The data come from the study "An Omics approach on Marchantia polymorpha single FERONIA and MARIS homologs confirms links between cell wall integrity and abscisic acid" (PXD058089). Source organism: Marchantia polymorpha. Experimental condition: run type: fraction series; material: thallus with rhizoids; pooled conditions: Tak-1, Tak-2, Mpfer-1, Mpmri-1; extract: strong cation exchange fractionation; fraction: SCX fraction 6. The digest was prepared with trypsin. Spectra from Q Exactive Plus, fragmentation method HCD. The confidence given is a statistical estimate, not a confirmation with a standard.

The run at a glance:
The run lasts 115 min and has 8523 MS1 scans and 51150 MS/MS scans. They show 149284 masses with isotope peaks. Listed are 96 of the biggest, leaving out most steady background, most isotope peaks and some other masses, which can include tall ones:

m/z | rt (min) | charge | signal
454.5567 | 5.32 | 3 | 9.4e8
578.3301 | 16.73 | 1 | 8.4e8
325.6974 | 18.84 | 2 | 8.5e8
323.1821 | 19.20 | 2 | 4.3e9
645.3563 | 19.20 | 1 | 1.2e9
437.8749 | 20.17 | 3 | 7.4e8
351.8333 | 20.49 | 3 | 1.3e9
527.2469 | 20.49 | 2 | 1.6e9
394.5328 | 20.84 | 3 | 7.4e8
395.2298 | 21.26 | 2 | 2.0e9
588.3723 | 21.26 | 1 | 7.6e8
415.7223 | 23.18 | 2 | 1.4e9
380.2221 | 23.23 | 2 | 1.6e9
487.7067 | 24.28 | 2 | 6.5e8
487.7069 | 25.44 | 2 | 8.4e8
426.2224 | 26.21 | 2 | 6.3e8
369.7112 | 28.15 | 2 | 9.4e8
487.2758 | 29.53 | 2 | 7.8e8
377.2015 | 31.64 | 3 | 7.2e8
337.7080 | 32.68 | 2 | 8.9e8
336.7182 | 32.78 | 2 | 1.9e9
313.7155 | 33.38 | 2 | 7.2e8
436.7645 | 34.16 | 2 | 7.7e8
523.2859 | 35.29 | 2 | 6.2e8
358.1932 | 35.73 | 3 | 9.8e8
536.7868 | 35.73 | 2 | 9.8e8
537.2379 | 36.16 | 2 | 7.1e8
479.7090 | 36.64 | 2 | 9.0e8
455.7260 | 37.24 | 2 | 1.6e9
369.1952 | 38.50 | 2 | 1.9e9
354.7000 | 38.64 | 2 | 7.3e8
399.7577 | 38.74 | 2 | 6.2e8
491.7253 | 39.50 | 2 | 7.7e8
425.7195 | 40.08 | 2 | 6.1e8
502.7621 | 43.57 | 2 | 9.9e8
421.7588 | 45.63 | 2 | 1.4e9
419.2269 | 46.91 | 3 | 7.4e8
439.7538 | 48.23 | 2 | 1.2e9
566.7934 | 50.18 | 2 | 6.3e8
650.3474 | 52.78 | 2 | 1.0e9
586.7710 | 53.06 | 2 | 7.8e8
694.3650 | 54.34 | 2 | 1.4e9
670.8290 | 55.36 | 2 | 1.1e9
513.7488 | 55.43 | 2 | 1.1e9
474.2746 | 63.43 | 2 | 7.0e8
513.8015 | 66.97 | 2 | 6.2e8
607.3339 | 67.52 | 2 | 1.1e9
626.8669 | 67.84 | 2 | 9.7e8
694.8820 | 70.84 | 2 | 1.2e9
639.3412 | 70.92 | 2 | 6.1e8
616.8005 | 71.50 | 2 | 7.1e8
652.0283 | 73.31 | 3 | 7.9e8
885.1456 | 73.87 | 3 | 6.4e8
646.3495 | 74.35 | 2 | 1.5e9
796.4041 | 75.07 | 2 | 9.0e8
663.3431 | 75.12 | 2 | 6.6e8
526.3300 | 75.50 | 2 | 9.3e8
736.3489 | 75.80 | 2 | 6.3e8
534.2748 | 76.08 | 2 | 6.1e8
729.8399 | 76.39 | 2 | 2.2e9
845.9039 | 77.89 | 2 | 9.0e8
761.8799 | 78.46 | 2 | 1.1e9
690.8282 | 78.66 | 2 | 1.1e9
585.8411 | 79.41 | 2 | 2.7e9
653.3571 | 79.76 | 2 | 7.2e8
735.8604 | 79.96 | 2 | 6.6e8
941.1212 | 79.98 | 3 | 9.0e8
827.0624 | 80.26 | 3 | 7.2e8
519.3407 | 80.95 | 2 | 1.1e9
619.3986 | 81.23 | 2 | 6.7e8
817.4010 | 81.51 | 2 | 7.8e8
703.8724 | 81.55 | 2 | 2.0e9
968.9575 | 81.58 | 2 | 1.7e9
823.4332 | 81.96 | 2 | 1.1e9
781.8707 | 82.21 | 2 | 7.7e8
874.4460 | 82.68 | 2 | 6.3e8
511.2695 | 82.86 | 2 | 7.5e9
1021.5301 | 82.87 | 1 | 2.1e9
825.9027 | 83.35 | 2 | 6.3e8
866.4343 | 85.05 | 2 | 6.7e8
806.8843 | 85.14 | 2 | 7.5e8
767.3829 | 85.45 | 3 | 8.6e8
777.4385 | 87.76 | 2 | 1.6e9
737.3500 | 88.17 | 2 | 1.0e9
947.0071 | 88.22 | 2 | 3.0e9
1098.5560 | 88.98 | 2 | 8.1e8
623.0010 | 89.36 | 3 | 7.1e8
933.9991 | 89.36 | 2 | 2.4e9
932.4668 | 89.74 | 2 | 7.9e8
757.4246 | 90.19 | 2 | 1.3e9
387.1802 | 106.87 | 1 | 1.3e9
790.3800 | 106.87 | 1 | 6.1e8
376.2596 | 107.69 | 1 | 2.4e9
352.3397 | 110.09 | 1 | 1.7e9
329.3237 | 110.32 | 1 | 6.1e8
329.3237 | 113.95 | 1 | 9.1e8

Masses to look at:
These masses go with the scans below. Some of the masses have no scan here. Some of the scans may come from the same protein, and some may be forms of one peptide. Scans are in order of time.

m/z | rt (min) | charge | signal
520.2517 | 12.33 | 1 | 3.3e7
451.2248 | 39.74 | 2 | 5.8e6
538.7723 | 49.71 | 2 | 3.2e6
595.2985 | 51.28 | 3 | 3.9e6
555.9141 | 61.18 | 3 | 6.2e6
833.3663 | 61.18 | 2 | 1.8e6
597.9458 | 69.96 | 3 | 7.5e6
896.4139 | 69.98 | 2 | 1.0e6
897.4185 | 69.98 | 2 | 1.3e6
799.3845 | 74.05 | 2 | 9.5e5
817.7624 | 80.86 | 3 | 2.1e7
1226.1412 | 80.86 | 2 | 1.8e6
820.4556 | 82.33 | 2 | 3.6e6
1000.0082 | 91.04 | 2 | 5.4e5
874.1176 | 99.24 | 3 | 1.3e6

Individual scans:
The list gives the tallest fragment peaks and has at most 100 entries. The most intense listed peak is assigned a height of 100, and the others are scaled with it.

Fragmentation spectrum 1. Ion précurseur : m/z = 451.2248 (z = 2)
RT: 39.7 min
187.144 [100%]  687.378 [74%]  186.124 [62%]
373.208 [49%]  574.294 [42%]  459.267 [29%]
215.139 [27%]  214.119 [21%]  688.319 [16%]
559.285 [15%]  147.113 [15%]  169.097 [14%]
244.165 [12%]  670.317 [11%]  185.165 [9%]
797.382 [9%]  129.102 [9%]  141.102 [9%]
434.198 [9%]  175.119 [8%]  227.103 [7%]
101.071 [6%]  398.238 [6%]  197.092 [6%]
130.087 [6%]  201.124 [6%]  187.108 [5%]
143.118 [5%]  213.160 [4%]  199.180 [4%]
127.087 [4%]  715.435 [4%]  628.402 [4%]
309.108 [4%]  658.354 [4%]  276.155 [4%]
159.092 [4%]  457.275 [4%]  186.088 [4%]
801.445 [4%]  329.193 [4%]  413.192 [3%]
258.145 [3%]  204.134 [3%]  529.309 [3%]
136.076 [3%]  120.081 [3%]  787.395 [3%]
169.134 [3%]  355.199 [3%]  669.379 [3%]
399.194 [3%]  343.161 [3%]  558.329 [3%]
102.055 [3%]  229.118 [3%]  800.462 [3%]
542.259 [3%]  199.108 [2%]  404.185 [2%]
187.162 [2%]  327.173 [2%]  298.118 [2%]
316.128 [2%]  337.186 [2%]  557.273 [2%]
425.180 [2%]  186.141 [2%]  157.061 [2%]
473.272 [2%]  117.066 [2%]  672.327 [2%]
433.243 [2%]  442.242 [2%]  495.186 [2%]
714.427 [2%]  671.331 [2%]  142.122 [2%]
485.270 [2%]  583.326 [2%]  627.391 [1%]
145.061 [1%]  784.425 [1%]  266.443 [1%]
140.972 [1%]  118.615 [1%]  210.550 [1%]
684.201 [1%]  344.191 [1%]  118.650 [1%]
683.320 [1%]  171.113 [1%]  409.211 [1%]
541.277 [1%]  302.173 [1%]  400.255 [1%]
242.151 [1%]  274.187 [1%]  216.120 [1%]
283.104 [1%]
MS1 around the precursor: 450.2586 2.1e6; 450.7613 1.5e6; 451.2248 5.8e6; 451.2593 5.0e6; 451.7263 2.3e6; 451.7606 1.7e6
Best match: NVEWPEK (prob. 99%)
From: Methyltransferase type 11 domain-containing protein (AXG93_1502s1280, A0A176WD37)
Marked peaks: {"imm(E)": 102.055, "y1-H2O": 129.102, "y1-NH3": 130.087, "y1": 147.113, "imm(W)": 159.092, "a2": 186.124, "b2-NH3": 197.092, "b2": 214.119, "y2-H2O": 258.145, "y2": 276.155, "b3": 343.161, "y3-H2O": 355.199, "y3": 373.208, "y4-H2O": 541.277, "y4-NH3": 542.259, "y4": 559.285, "y5-H2O": 670.317, "y6": 787.395}

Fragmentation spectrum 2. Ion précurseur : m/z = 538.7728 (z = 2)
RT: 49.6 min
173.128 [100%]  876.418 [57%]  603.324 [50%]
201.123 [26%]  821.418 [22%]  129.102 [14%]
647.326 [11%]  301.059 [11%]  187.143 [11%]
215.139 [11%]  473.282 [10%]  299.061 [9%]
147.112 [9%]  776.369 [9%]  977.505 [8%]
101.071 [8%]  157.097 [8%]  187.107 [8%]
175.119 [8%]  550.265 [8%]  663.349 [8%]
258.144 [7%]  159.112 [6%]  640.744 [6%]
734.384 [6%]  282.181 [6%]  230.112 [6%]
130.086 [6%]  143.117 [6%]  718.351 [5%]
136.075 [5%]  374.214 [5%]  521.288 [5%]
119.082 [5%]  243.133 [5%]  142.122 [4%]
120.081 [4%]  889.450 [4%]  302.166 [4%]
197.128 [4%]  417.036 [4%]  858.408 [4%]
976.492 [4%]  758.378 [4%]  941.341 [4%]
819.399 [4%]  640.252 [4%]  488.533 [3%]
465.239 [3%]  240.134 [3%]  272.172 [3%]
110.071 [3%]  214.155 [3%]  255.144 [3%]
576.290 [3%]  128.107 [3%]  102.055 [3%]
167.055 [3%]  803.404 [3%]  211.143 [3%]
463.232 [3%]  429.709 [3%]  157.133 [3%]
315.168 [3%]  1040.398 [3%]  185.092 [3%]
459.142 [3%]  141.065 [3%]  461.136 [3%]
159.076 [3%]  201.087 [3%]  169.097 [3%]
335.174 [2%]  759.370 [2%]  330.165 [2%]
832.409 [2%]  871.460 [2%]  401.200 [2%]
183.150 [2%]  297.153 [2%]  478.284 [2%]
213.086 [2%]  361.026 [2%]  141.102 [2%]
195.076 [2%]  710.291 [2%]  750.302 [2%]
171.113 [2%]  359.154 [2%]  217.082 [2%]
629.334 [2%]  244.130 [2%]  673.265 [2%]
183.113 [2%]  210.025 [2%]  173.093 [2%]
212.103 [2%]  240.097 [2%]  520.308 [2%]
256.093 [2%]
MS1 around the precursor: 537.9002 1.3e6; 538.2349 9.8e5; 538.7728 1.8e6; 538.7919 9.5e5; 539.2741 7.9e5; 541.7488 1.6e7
Best match: TVGTDPFSPR (prob. 99%)
From: CBM20 domain-containing protein (AXG93_4295s1460, A0A176WC31)
Marked peaks: {"imm(F)": 120.081, "internal GT-H2O": 141.065, "internal GT": 159.076, "a2": 173.128, "y1": 175.119, "b2-H2O": 183.113, "internal SP": 185.092, "b2": 201.123, "internal DP": 213.086, "internal TD": 217.082, "b3-H2O": 240.134, "y2-NH3": 255.144, "b3": 258.144, "y2": 272.172, "y5^2+": 302.166, "y7-H2O^2+": 401.200, "y8-H2O^2+": 429.709, "y5": 603.324, "y7": 819.399, "y8-H2O": 858.408, "y8": 876.418}
Probable second peptide in the scan: VGVSAISGAGMK, 2+, precursor 538.79. Ions: y1 147.112, b2 157.097, y3 335.174, y5 463.232, y6 550.265, y7 663.349, y8 734.384, y9 821.418, y11 977.505

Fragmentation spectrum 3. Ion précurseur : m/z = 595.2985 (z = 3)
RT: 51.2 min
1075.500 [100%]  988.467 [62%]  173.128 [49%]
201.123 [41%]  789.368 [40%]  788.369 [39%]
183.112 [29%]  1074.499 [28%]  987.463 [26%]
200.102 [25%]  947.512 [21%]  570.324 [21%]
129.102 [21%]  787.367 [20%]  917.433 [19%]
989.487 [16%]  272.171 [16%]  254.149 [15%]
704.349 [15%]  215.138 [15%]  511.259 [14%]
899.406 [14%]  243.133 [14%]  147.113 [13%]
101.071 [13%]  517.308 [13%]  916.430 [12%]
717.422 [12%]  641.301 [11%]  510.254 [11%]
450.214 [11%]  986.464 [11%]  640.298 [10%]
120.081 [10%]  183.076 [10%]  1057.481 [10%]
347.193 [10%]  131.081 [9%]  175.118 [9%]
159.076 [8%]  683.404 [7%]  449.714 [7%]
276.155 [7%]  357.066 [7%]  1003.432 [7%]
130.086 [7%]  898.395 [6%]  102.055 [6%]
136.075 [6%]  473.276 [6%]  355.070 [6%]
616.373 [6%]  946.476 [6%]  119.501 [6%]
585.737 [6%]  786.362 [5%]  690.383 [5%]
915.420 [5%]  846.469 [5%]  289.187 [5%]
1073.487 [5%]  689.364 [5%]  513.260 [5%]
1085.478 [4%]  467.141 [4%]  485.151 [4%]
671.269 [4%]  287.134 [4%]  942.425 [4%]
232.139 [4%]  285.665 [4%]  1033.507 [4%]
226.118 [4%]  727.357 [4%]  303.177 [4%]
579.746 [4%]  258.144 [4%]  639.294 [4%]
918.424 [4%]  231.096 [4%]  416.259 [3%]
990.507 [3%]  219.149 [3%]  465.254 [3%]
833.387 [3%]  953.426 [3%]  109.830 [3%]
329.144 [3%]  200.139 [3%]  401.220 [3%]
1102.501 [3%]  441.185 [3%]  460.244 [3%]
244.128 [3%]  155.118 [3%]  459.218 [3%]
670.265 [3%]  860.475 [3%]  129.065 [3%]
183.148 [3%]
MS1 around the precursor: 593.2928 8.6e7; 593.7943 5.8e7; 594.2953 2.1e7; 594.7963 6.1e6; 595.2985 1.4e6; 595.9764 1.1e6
Best match: not identified

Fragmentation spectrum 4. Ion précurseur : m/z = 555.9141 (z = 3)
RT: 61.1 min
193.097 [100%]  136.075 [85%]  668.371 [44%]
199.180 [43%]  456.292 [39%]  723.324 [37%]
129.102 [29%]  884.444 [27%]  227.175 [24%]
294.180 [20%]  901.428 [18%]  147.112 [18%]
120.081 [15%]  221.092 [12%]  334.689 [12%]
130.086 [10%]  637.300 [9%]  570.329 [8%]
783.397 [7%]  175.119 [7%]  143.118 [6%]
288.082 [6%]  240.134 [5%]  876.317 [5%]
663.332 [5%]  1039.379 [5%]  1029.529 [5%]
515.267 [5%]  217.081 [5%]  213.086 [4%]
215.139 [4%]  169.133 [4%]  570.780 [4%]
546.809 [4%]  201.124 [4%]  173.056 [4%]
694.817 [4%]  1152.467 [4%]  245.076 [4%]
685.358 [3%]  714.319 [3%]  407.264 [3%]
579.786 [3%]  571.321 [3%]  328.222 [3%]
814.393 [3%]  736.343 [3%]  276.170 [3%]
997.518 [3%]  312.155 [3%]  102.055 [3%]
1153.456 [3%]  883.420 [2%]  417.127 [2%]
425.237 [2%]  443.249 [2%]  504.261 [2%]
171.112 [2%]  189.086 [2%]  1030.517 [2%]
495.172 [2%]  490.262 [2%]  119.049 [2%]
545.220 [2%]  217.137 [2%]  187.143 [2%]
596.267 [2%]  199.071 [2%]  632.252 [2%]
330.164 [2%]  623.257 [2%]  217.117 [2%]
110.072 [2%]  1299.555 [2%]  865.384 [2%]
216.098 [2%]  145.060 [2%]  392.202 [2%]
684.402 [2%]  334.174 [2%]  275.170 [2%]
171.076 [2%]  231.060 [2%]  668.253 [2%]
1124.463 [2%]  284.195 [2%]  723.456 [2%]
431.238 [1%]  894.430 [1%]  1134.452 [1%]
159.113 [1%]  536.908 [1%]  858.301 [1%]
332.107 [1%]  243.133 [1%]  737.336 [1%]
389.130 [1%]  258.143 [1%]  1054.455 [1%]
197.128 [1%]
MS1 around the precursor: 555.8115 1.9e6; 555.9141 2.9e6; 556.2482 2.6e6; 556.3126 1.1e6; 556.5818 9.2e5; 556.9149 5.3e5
Best match: GYGDDEKSEDYLFK (prob. 99%)
From: Uncharacterized protein (AXG93_1154s1320, A0A176WRB7)
Marked peaks: {"imm(E)": 102.055, "imm(F)": 120.081, "y1-H2O": 129.102, "y1-NH3": 130.086, "imm(Y)": 136.075, "internal GD-CO": 145.060, "y1": 147.112, "internal GD": 173.056, "internal SE-CO": 189.086, "a2": 193.097, "internal SE-H2O": 199.071, "internal SE": 217.081, "b2": 221.092, "internal DD": 231.060, "internal EK-H2O": 240.134, "internal DE": 245.076, "internal EK": 258.143, "y2-H2O": 276.170, "internal GDD": 288.082, "y2": 294.180, "internal SED": 332.107, "y5-H2O^2+": 334.174, "y3": 407.264, "internal GDDE": 417.127, "internal SEDY": 495.172, "y8^2+": 515.267, "y13^3+": 536.908, "y4": 570.329, "y9-H2O^2+": 570.780, "y9^2+": 579.786, "y10^2+": 637.300, "y5": 685.358, "y11^2+": 694.817, "y12-H2O^2+": 714.319, "y12^2+": 723.324, "y6": 814.393, "y7-H2O": 883.420, "y7": 901.428, "y8": 1029.529}

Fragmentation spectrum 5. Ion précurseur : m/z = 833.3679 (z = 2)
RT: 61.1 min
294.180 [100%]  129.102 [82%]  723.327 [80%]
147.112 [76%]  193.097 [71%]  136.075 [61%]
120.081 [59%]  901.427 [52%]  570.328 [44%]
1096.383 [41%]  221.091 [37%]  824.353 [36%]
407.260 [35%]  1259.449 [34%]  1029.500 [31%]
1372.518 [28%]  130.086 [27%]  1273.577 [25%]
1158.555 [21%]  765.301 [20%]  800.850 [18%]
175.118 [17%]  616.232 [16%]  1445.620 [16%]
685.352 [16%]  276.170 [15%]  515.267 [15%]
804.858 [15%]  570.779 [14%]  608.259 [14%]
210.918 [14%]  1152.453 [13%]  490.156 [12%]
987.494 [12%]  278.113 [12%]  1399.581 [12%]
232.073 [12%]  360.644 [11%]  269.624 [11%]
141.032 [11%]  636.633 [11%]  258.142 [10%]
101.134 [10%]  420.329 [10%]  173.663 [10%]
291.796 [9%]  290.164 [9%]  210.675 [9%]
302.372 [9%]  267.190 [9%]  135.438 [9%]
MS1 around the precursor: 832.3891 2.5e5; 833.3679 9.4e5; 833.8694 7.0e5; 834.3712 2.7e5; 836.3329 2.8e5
Same neutral mass as scan 4, at another charge and at about the same time. Shared peaks include scan 4's y1, y2, y3, y4, y5, y7, y8^2+ and y12^2+.
Best match: GYGDDEKSEDYLFK (prob. 99%)
From: Uncharacterized protein (AXG93_1154s1320, A0A176WRB7)
Marked peaks: {"imm(F)": 120.081, "y1-H2O": 129.102, "y1-NH3": 130.086, "imm(Y)": 136.075, "y1": 147.112, "a2": 193.097, "b2": 221.091, "internal EK": 258.142, "y2-H2O": 276.170, "b3": 278.113, "y2": 294.180, "y3": 407.260, "b5-H2O": 490.156, "y8^2+": 515.267, "y4": 570.328, "y9-H2O^2+": 570.779, "y5": 685.352, "y12^2+": 723.327, "b7": 765.301, "y13^2+": 804.858, "p-H2O^2+": 824.353, "y7": 901.427, "y9": 1158.555, "b11": 1259.449, "y10": 1273.577, "y12": 1445.620}

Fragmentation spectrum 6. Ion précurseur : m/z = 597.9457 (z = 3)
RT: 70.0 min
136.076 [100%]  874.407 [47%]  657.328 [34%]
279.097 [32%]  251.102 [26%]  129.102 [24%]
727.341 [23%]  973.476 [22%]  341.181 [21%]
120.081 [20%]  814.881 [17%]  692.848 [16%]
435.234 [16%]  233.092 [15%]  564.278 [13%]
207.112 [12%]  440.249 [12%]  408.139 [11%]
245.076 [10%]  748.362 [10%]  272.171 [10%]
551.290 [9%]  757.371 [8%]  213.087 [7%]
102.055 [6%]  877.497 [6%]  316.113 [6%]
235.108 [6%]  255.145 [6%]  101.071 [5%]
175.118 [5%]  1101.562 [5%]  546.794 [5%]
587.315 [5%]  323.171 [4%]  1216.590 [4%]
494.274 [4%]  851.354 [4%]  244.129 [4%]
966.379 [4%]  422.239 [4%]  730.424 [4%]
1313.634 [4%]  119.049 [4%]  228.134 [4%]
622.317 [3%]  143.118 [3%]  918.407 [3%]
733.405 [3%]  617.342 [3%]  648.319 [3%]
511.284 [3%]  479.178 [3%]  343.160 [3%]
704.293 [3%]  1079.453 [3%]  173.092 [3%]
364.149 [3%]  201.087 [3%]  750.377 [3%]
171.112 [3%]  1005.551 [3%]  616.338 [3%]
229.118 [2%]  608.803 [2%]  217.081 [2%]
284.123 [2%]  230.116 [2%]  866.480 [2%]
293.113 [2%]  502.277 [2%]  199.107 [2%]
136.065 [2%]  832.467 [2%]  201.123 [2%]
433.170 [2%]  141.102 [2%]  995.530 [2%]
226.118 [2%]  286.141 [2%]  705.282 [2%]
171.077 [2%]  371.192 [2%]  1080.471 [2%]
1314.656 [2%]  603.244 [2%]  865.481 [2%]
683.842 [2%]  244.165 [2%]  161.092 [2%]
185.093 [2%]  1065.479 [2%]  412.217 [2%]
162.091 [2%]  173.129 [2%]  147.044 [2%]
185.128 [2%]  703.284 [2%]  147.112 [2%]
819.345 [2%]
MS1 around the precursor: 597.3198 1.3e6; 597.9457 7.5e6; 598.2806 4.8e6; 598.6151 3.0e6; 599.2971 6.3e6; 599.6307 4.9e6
Best match: YDEAPDKVFYEYPR (prob. 99%)
From: Methyltransferase type 11 domain-containing protein (AXG93_1502s1280, A0A176WD37)
Marked peaks: {"imm(E)": 102.055, "imm(F)": 120.081, "imm(Y)": 136.076, "internal EA-CO": 173.092, "y1": 175.118, "internal PD-CO": 185.093, "internal EA": 201.087, "internal PD": 213.087, "internal DE-CO": 217.081, "internal DK": 244.129, "internal DE": 245.076, "a2": 251.102, "y2-NH3": 255.145, "y2": 272.171, "b2": 279.097, "internal APD": 284.123, "internal YE": 293.113, "internal DEA": 316.113, "internal PDK": 341.181, "b3": 408.139, "internal APDK": 412.217, "y3": 435.234, "internal PDKV": 440.249, "b4": 479.178, "y8^2+": 551.290, "y4": 564.278, "internal PDKVF": 587.315, "internal FYEY": 603.244, "y9^2+": 608.803, "y10-H2O^2+": 648.319, "y10^2+": 657.328, "y11-H2O^2+": 683.842, "y11^2+": 692.848, "y5": 727.341, "y12-H2O^2+": 748.362, "internal PDKVFY": 750.377, "y12^2+": 757.371, "y13^2+": 814.881, "b7": 819.345, "y6": 874.407, "b8": 918.407, "y7": 973.476, "b9": 1065.479, "y8": 1101.562, "y9": 1216.590, "y10": 1313.634}

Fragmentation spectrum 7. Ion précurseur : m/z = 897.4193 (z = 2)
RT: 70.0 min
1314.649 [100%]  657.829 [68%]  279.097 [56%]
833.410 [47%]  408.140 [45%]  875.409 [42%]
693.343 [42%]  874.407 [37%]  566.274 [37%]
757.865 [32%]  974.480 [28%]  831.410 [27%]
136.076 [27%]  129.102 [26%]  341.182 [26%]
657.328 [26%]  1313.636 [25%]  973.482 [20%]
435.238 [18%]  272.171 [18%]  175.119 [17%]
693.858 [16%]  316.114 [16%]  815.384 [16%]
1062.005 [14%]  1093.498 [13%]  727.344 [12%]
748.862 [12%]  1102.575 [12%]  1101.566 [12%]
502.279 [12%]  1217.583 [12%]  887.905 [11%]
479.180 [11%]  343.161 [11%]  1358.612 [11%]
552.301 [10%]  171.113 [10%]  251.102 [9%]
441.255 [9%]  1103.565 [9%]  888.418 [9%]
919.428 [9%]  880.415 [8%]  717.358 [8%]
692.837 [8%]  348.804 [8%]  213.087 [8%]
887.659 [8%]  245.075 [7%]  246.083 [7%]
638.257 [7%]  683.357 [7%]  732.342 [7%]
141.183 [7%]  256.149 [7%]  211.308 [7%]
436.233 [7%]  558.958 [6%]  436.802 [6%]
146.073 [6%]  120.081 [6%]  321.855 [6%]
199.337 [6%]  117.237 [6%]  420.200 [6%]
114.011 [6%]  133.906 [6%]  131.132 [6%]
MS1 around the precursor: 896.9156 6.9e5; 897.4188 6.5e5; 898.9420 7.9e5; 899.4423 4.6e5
Best match: YDEAPDKVFYEYPR isolated at M+2 (prob. 99%)
From: Methyltransferase type 11 domain-containing protein (AXG93_1502s1280, A0A176WD37)
Marked peaks: {"imm(F)": 120.081, "imm(Y)": 136.076, "y1": 175.119, "a2": 251.102, "y2": 272.171, "b2": 279.097, "internal DEA": 316.114, "internal PDK": 341.182, "b3": 408.140, "y3": 435.238, "b4": 479.180, "y10^2+": 657.328, "y10^2+ isotope": 657.829, "y11^2+": 692.837, "y11^2+ isotope": 693.343, "y5": 727.344, "y12-NH3^2+": 748.862, "y6": 874.407, "y6 isotope": 875.409, "p-NH3^2+": 887.905, "y7": 973.482, "y7 isotope": 974.480, "y8": 1101.566, "y8 isotope": 1102.575, "y10": 1313.636, "y10 isotope": 1314.649}

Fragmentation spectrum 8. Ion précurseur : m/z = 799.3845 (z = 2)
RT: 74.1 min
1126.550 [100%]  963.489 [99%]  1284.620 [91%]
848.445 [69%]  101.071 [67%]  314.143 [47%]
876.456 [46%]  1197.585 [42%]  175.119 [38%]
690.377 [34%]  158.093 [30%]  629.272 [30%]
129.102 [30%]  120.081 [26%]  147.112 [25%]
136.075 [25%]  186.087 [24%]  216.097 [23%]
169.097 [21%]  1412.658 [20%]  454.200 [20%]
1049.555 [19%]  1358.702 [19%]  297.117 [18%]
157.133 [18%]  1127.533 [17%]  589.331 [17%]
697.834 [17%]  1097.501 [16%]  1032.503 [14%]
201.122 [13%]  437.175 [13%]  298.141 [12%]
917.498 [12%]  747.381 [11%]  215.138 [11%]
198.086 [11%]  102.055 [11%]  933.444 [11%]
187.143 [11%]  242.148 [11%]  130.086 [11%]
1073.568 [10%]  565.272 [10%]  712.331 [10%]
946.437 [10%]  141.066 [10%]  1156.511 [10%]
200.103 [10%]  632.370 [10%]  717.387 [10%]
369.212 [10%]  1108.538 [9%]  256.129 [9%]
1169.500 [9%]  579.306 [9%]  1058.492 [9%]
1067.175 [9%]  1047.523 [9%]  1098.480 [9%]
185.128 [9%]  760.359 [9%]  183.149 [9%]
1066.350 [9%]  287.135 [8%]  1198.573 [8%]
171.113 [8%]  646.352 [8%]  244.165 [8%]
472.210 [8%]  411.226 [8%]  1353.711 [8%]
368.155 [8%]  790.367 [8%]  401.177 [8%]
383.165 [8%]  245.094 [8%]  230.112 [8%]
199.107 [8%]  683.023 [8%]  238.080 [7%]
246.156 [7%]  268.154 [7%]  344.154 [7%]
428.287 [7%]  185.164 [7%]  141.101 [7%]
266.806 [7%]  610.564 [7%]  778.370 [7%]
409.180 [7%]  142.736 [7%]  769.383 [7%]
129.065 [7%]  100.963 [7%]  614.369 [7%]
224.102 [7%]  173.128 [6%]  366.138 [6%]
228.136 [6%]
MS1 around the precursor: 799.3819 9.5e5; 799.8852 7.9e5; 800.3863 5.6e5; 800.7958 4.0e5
Best match: NAQSAYSWTSEVVR (prob. 99%)
From: Peroxidase (AXG93_777s1100, A0A176VQM9)
Marked peaks: {"imm(Q)": 101.071, "imm(E)": 102.055, "imm(Y)": 136.075, "a2": 158.093, "y1": 175.119, "b2": 186.087, "internal QS-H2O": 198.086, "internal AQ": 200.103, "internal QS": 216.097, "internal AQS": 287.135, "b3-NH3": 297.117, "b3": 314.143, "b4-H2O": 383.165, "b4": 401.177, "b5-H2O": 454.200, "b5": 472.210, "y5": 589.331, "y6": 690.377, "y12-H2O^2+": 697.834, "y7": 876.456, "y8": 963.489, "y9-H2O": 1108.538, "y9": 1126.550, "y10": 1197.585, "y11": 1284.620}

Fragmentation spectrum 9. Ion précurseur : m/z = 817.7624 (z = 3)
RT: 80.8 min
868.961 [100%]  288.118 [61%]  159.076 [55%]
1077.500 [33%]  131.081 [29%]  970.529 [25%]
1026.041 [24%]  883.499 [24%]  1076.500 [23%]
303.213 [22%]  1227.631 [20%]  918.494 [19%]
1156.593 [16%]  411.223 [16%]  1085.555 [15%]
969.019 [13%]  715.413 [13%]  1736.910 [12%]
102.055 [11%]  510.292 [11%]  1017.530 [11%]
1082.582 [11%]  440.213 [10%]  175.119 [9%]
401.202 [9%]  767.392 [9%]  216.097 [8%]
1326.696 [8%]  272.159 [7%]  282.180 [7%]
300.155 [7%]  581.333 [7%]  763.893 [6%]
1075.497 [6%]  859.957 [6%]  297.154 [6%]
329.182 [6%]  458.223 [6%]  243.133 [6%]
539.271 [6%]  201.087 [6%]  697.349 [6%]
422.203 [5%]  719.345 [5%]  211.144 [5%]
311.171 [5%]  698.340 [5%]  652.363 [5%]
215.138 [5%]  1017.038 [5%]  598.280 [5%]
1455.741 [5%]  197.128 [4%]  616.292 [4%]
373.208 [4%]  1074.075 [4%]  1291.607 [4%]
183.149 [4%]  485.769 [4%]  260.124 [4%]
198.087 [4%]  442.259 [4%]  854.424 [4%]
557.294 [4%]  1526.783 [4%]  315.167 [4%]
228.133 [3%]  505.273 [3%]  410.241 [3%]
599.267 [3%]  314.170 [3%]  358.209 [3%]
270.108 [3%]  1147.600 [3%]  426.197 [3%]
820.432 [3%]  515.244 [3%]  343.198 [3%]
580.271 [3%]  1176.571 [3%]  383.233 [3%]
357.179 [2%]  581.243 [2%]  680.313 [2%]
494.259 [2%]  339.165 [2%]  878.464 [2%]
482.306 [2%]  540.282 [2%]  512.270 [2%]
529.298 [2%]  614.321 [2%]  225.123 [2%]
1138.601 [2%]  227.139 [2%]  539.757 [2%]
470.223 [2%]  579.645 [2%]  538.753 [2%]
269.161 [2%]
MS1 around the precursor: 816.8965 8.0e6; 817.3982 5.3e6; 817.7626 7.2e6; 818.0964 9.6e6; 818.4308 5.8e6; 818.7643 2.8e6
Best match: SAELNTVPLAEVAADSPAPISDKR (prob. 99%)
From: threonine synthase (AXG93_4031s1270, A0A176WG16)
Marked peaks: {"imm(E)": 102.055, "a2": 131.081, "b2": 159.076, "y1": 175.119, "internal PL-CO": 183.149, "internal VP": 197.128, "internal NT-H2O": 198.087, "internal AE": 201.087, "internal PL": 211.144, "internal EL-CO": 215.138, "internal NT": 216.097, "internal EL-H2O": 225.123, "internal LN": 228.133, "internal EL": 243.133, "a3": 260.124, "b3-H2O": 270.108, "internal PLA": 282.180, "b3": 288.118, "internal NTV-H2O": 297.154, "internal AEV": 300.155, "y2": 303.213, "internal LNT-H2O": 311.171, "internal AEL": 314.170, "internal NTV": 315.167, "internal LNT": 329.182, "y6^2+": 358.209, "a4": 373.208, "b4": 401.202, "internal PLAE": 411.223, "internal ELNT": 458.223, "y9^2+": 485.769, "y4": 505.273, "internal PLAEV": 510.292, "b5": 515.244, "b6-H2O": 598.280, "b6-NH3": 599.267, "y12^2+": 614.321, "b6": 616.292, "b7-H2O": 697.349, "b7-NH3": 698.340, "y6": 715.413, "y15^2+": 763.893, "y16^2+": 820.432, "y17-H2O^2+": 859.957, "y17^2+": 868.961, "y8": 883.499, "y18^2+": 918.494, "y19^2+": 969.019, "y9": 970.529, "y20-H2O^2+": 1017.038, "y20-NH3^2+": 1017.530, "y20^2+": 1026.041, "y21-NH3^2+": 1074.075, "y21^2+": 1082.582, "y10": 1085.555, "y11": 1156.593, "y12": 1227.631, "y13": 1326.696, "y14": 1455.741, "y15": 1526.783, "y17": 1736.910}

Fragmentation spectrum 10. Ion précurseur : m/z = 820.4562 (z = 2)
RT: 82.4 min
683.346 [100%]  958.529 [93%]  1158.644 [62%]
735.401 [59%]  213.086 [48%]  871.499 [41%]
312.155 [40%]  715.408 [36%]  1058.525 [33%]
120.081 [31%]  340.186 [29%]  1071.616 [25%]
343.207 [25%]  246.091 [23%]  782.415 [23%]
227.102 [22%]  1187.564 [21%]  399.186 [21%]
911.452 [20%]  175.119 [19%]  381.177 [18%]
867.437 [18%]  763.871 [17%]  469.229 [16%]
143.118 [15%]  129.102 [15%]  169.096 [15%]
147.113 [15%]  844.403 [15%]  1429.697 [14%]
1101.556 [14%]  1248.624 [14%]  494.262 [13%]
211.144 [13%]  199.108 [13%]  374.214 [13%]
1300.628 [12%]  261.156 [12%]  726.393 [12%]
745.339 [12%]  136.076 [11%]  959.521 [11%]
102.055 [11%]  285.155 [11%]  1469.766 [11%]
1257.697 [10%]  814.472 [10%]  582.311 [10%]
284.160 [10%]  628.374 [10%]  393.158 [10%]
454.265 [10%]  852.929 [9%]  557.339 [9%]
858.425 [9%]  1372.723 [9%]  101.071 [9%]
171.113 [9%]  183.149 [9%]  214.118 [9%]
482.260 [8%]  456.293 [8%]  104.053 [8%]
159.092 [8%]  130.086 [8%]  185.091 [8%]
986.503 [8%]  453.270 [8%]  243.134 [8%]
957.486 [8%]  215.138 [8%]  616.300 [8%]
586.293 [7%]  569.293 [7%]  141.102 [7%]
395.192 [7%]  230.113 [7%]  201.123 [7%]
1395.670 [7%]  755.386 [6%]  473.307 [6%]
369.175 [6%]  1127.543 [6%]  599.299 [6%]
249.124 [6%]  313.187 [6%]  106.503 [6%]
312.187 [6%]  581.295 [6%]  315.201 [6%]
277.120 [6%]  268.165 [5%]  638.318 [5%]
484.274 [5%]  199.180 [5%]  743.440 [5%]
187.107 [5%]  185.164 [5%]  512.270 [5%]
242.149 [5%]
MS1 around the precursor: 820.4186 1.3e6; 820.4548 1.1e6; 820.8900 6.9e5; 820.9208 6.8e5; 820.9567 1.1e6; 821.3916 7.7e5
Best match: GIPDVSISGVSATLPAR (prob. 99%)
From: CBM20 domain-containing protein (AXG93_4295s1460, A0A176WC31)
Marked peaks: {"a2": 143.118, "b2": 171.113, "y1": 175.119, "b3": 268.165, "internal PDV": 312.155, "y3": 343.207, "internal PDVS": 399.186, "a5": 454.265, "y4": 456.293, "b5": 482.260, "internal PDVSI": 512.270, "y5": 557.339, "b6": 569.293, "internal PDVSIS": 599.299, "y6": 628.374, "y7": 715.408, "y15-H2O^2+": 726.393, "y15^2+": 735.401, "y8": 814.472, "y9": 871.499, "y10": 958.529, "y11": 1071.616, "y12": 1158.644}

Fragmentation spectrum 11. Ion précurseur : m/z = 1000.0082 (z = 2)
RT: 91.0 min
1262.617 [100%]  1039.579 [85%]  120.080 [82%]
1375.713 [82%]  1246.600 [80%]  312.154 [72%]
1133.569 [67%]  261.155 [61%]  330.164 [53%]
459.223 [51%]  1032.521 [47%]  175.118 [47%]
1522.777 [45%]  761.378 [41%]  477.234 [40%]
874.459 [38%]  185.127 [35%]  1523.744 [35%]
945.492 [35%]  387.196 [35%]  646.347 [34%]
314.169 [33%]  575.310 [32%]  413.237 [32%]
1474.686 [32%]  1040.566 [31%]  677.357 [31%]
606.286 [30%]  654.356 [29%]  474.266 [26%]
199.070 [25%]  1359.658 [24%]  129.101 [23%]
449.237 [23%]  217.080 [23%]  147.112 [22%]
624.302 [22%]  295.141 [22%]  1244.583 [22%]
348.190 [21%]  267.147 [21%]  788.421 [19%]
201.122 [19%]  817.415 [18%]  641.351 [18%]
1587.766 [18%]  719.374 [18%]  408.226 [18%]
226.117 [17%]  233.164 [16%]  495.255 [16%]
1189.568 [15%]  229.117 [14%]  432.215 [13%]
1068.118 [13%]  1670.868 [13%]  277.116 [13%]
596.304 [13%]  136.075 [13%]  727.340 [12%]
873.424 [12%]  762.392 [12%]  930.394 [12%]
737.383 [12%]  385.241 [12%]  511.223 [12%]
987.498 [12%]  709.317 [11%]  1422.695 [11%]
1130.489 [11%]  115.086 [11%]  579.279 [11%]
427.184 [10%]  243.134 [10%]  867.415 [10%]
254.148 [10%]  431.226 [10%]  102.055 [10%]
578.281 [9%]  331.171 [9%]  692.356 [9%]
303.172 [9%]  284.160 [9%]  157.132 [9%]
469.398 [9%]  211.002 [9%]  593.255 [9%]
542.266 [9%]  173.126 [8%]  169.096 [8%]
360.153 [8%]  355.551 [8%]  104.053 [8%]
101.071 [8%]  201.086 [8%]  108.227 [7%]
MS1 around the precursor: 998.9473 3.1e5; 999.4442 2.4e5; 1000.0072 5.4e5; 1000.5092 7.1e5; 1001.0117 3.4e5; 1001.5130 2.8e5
Best match: ESLFFIETSALDATNVNK (prob. 99%)
From: Uncharacterized protein (AXG93_1154s1320, A0A176WRB7)
Marked peaks: {"a1": 102.055, "imm(F)": 120.080, "y1-H2O": 129.101, "y1": 147.112, "internal AL-CO": 157.132, "internal SL-CO": 173.126, "internal AL": 185.127, "b2-H2O": 199.070, "internal SL": 201.122, "b2": 217.080, "internal LD": 229.117, "internal IE": 243.134, "y2": 261.155, "internal FF-CO": 267.147, "internal FF": 295.141, "b3-H2O": 312.154, "b3": 330.164, "internal SLF": 348.190, "internal LFF": 408.226, "a4": 449.237, "b4-H2O": 459.223, "y4": 474.266, "b4": 477.234, "internal SLFF": 495.255, "y5": 575.310, "a5": 596.304, "b5-H2O": 606.286, "b5": 624.302, "y6": 646.347, "b6-H2O": 719.374, "b6": 737.383, "y7": 761.378, "y8": 874.459, "y9": 945.492, "y10": 1032.521, "y11": 1133.569, "y12": 1262.617, "y13": 1375.713, "y14": 1522.777}

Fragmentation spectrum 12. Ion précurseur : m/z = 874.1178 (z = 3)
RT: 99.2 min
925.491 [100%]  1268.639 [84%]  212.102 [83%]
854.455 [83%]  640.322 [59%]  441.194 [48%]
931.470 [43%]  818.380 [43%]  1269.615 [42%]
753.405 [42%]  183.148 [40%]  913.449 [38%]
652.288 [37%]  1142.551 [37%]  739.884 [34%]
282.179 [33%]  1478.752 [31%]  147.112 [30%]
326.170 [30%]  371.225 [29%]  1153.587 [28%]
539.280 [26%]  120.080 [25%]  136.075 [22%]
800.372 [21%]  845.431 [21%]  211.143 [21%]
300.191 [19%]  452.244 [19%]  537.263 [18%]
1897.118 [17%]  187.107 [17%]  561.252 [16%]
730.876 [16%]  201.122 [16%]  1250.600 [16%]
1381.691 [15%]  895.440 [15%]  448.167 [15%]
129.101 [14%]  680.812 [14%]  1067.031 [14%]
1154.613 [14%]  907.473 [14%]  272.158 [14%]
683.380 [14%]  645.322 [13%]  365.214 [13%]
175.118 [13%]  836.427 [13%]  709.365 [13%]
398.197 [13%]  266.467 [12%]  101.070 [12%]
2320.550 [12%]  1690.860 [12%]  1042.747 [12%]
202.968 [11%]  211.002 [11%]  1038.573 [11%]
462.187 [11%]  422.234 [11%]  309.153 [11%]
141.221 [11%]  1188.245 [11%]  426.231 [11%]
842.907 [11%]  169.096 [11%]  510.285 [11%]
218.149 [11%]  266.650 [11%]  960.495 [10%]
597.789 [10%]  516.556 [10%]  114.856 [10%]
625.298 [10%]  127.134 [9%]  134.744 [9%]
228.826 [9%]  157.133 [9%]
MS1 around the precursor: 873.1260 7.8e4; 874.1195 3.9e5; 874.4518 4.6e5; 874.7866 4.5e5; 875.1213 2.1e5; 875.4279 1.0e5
Best match: VSLASGTSDIPNPIDDLATLTSSFAK (prob. 99%)
From: Peroxidase (AXG93_777s1100, A0A176VQM9)
Marked peaks: {"imm(F)": 120.080, "y1-H2O": 129.101, "y1": 147.112, "b2-H2O": 169.096, "internal IP-CO": 183.148, "b2": 187.107, "y2-NH3": 201.122, "internal IP": 211.143, "internal PN": 212.102, "y2": 218.149, "internal SLA": 272.158, "b3-H2O": 282.179, "b3": 300.191, "internal PNP": 309.153, "internal DIP": 326.170, "y3": 365.214, "b4": 371.225, "internal IPNP": 422.234, "internal PIDD": 441.194, "y4": 452.244, "internal PNPID": 537.263, "y5": 539.280, "y6": 640.322, "internal PNPIDD": 652.288, "y14-H2O^2+": 730.876, "y14^2+": 739.884, "y7": 753.405, "b9-H2O": 800.372, "b9": 818.380, "y16-H2O^2+": 836.427, "y16^2+": 845.431, "y8": 854.455, "y9-H2O": 907.473, "b10-H2O": 913.449, "y9": 925.491, "b10": 931.470, "y10": 1038.573, "b12": 1142.551, "y11": 1153.587, "y12-H2O": 1250.600, "y12": 1268.639, "y13": 1381.691, "y14": 1478.752}

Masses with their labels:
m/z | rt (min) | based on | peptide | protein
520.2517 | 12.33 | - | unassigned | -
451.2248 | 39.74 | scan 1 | NVEWPEK | Methyltransferase type 11 domain-containing protein (A0A176WD37)
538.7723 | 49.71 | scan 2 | TVGTDPFSPR | CBM20 domain-containing protein (A0A176WC31)
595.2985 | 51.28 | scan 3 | unassigned | -
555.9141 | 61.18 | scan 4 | GYGDDEKSEDYLFK | Uncharacterized protein (A0A176WRB7)
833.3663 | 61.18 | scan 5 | GYGDDEKSEDYLFK | Uncharacterized protein (A0A176WRB7)
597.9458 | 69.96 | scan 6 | YDEAPDKVFYEYPR | Methyltransferase type 11 domain-containing protein (A0A176WD37)
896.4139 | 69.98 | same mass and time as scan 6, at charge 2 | YDEAPDKVFYEYPR | Methyltransferase type 11 domain-containing protein (A0A176WD37)
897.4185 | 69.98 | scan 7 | YDEAPDKVFYEYPR isolated at M+2 | Methyltransferase type 11 domain-containing protein (A0A176WD37)
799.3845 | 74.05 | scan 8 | NAQSAYSWTSEVVR | Peroxidase (A0A176VQM9)
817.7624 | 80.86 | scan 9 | SAELNTVPLAEVAADSPAPISDKR | threonine synthase (A0A176WG16)
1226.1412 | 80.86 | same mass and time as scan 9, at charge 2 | SAELNTVPLAEVAADSPAPISDKR | threonine synthase (A0A176WG16)
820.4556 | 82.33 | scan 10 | GIPDVSISGVSATLPAR | CBM20 domain-containing protein (A0A176WC31)
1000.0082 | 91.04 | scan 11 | ESLFFIETSALDATNVNK | Uncharacterized protein (A0A176WRB7)
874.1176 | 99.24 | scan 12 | VSLASGTSDIPNPIDDLATLTSSFAK | Peroxidase (A0A176VQM9)

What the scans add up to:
- Scans 1, 6 and 7: 2 peptides of Methyltransferase type 11 domain-containing protein (AXG93_1502s1280, A0A176WD37). These scans cover residues 77-83 and 94-107 of its 294 residues.
- Scans 2 and 10: 2 peptides of CBM20 domain-containing protein (AXG93_4295s1460, A0A176WC31). These scans cover residues 172-188 and 289-298 of its 870 residues.
- Scans 4, 5 and 11: 2 peptides of Uncharacterized protein (AXG93_1154s1320, A0A176WRB7). These scans cover residues 2-15 and 148-165 of its 218 residues.
- Scans 8 and 12: 2 peptides of Peroxidase (AXG93_777s1100, A0A176VQM9). These scans cover residues 147-172 and 281-294 of its 321 residues.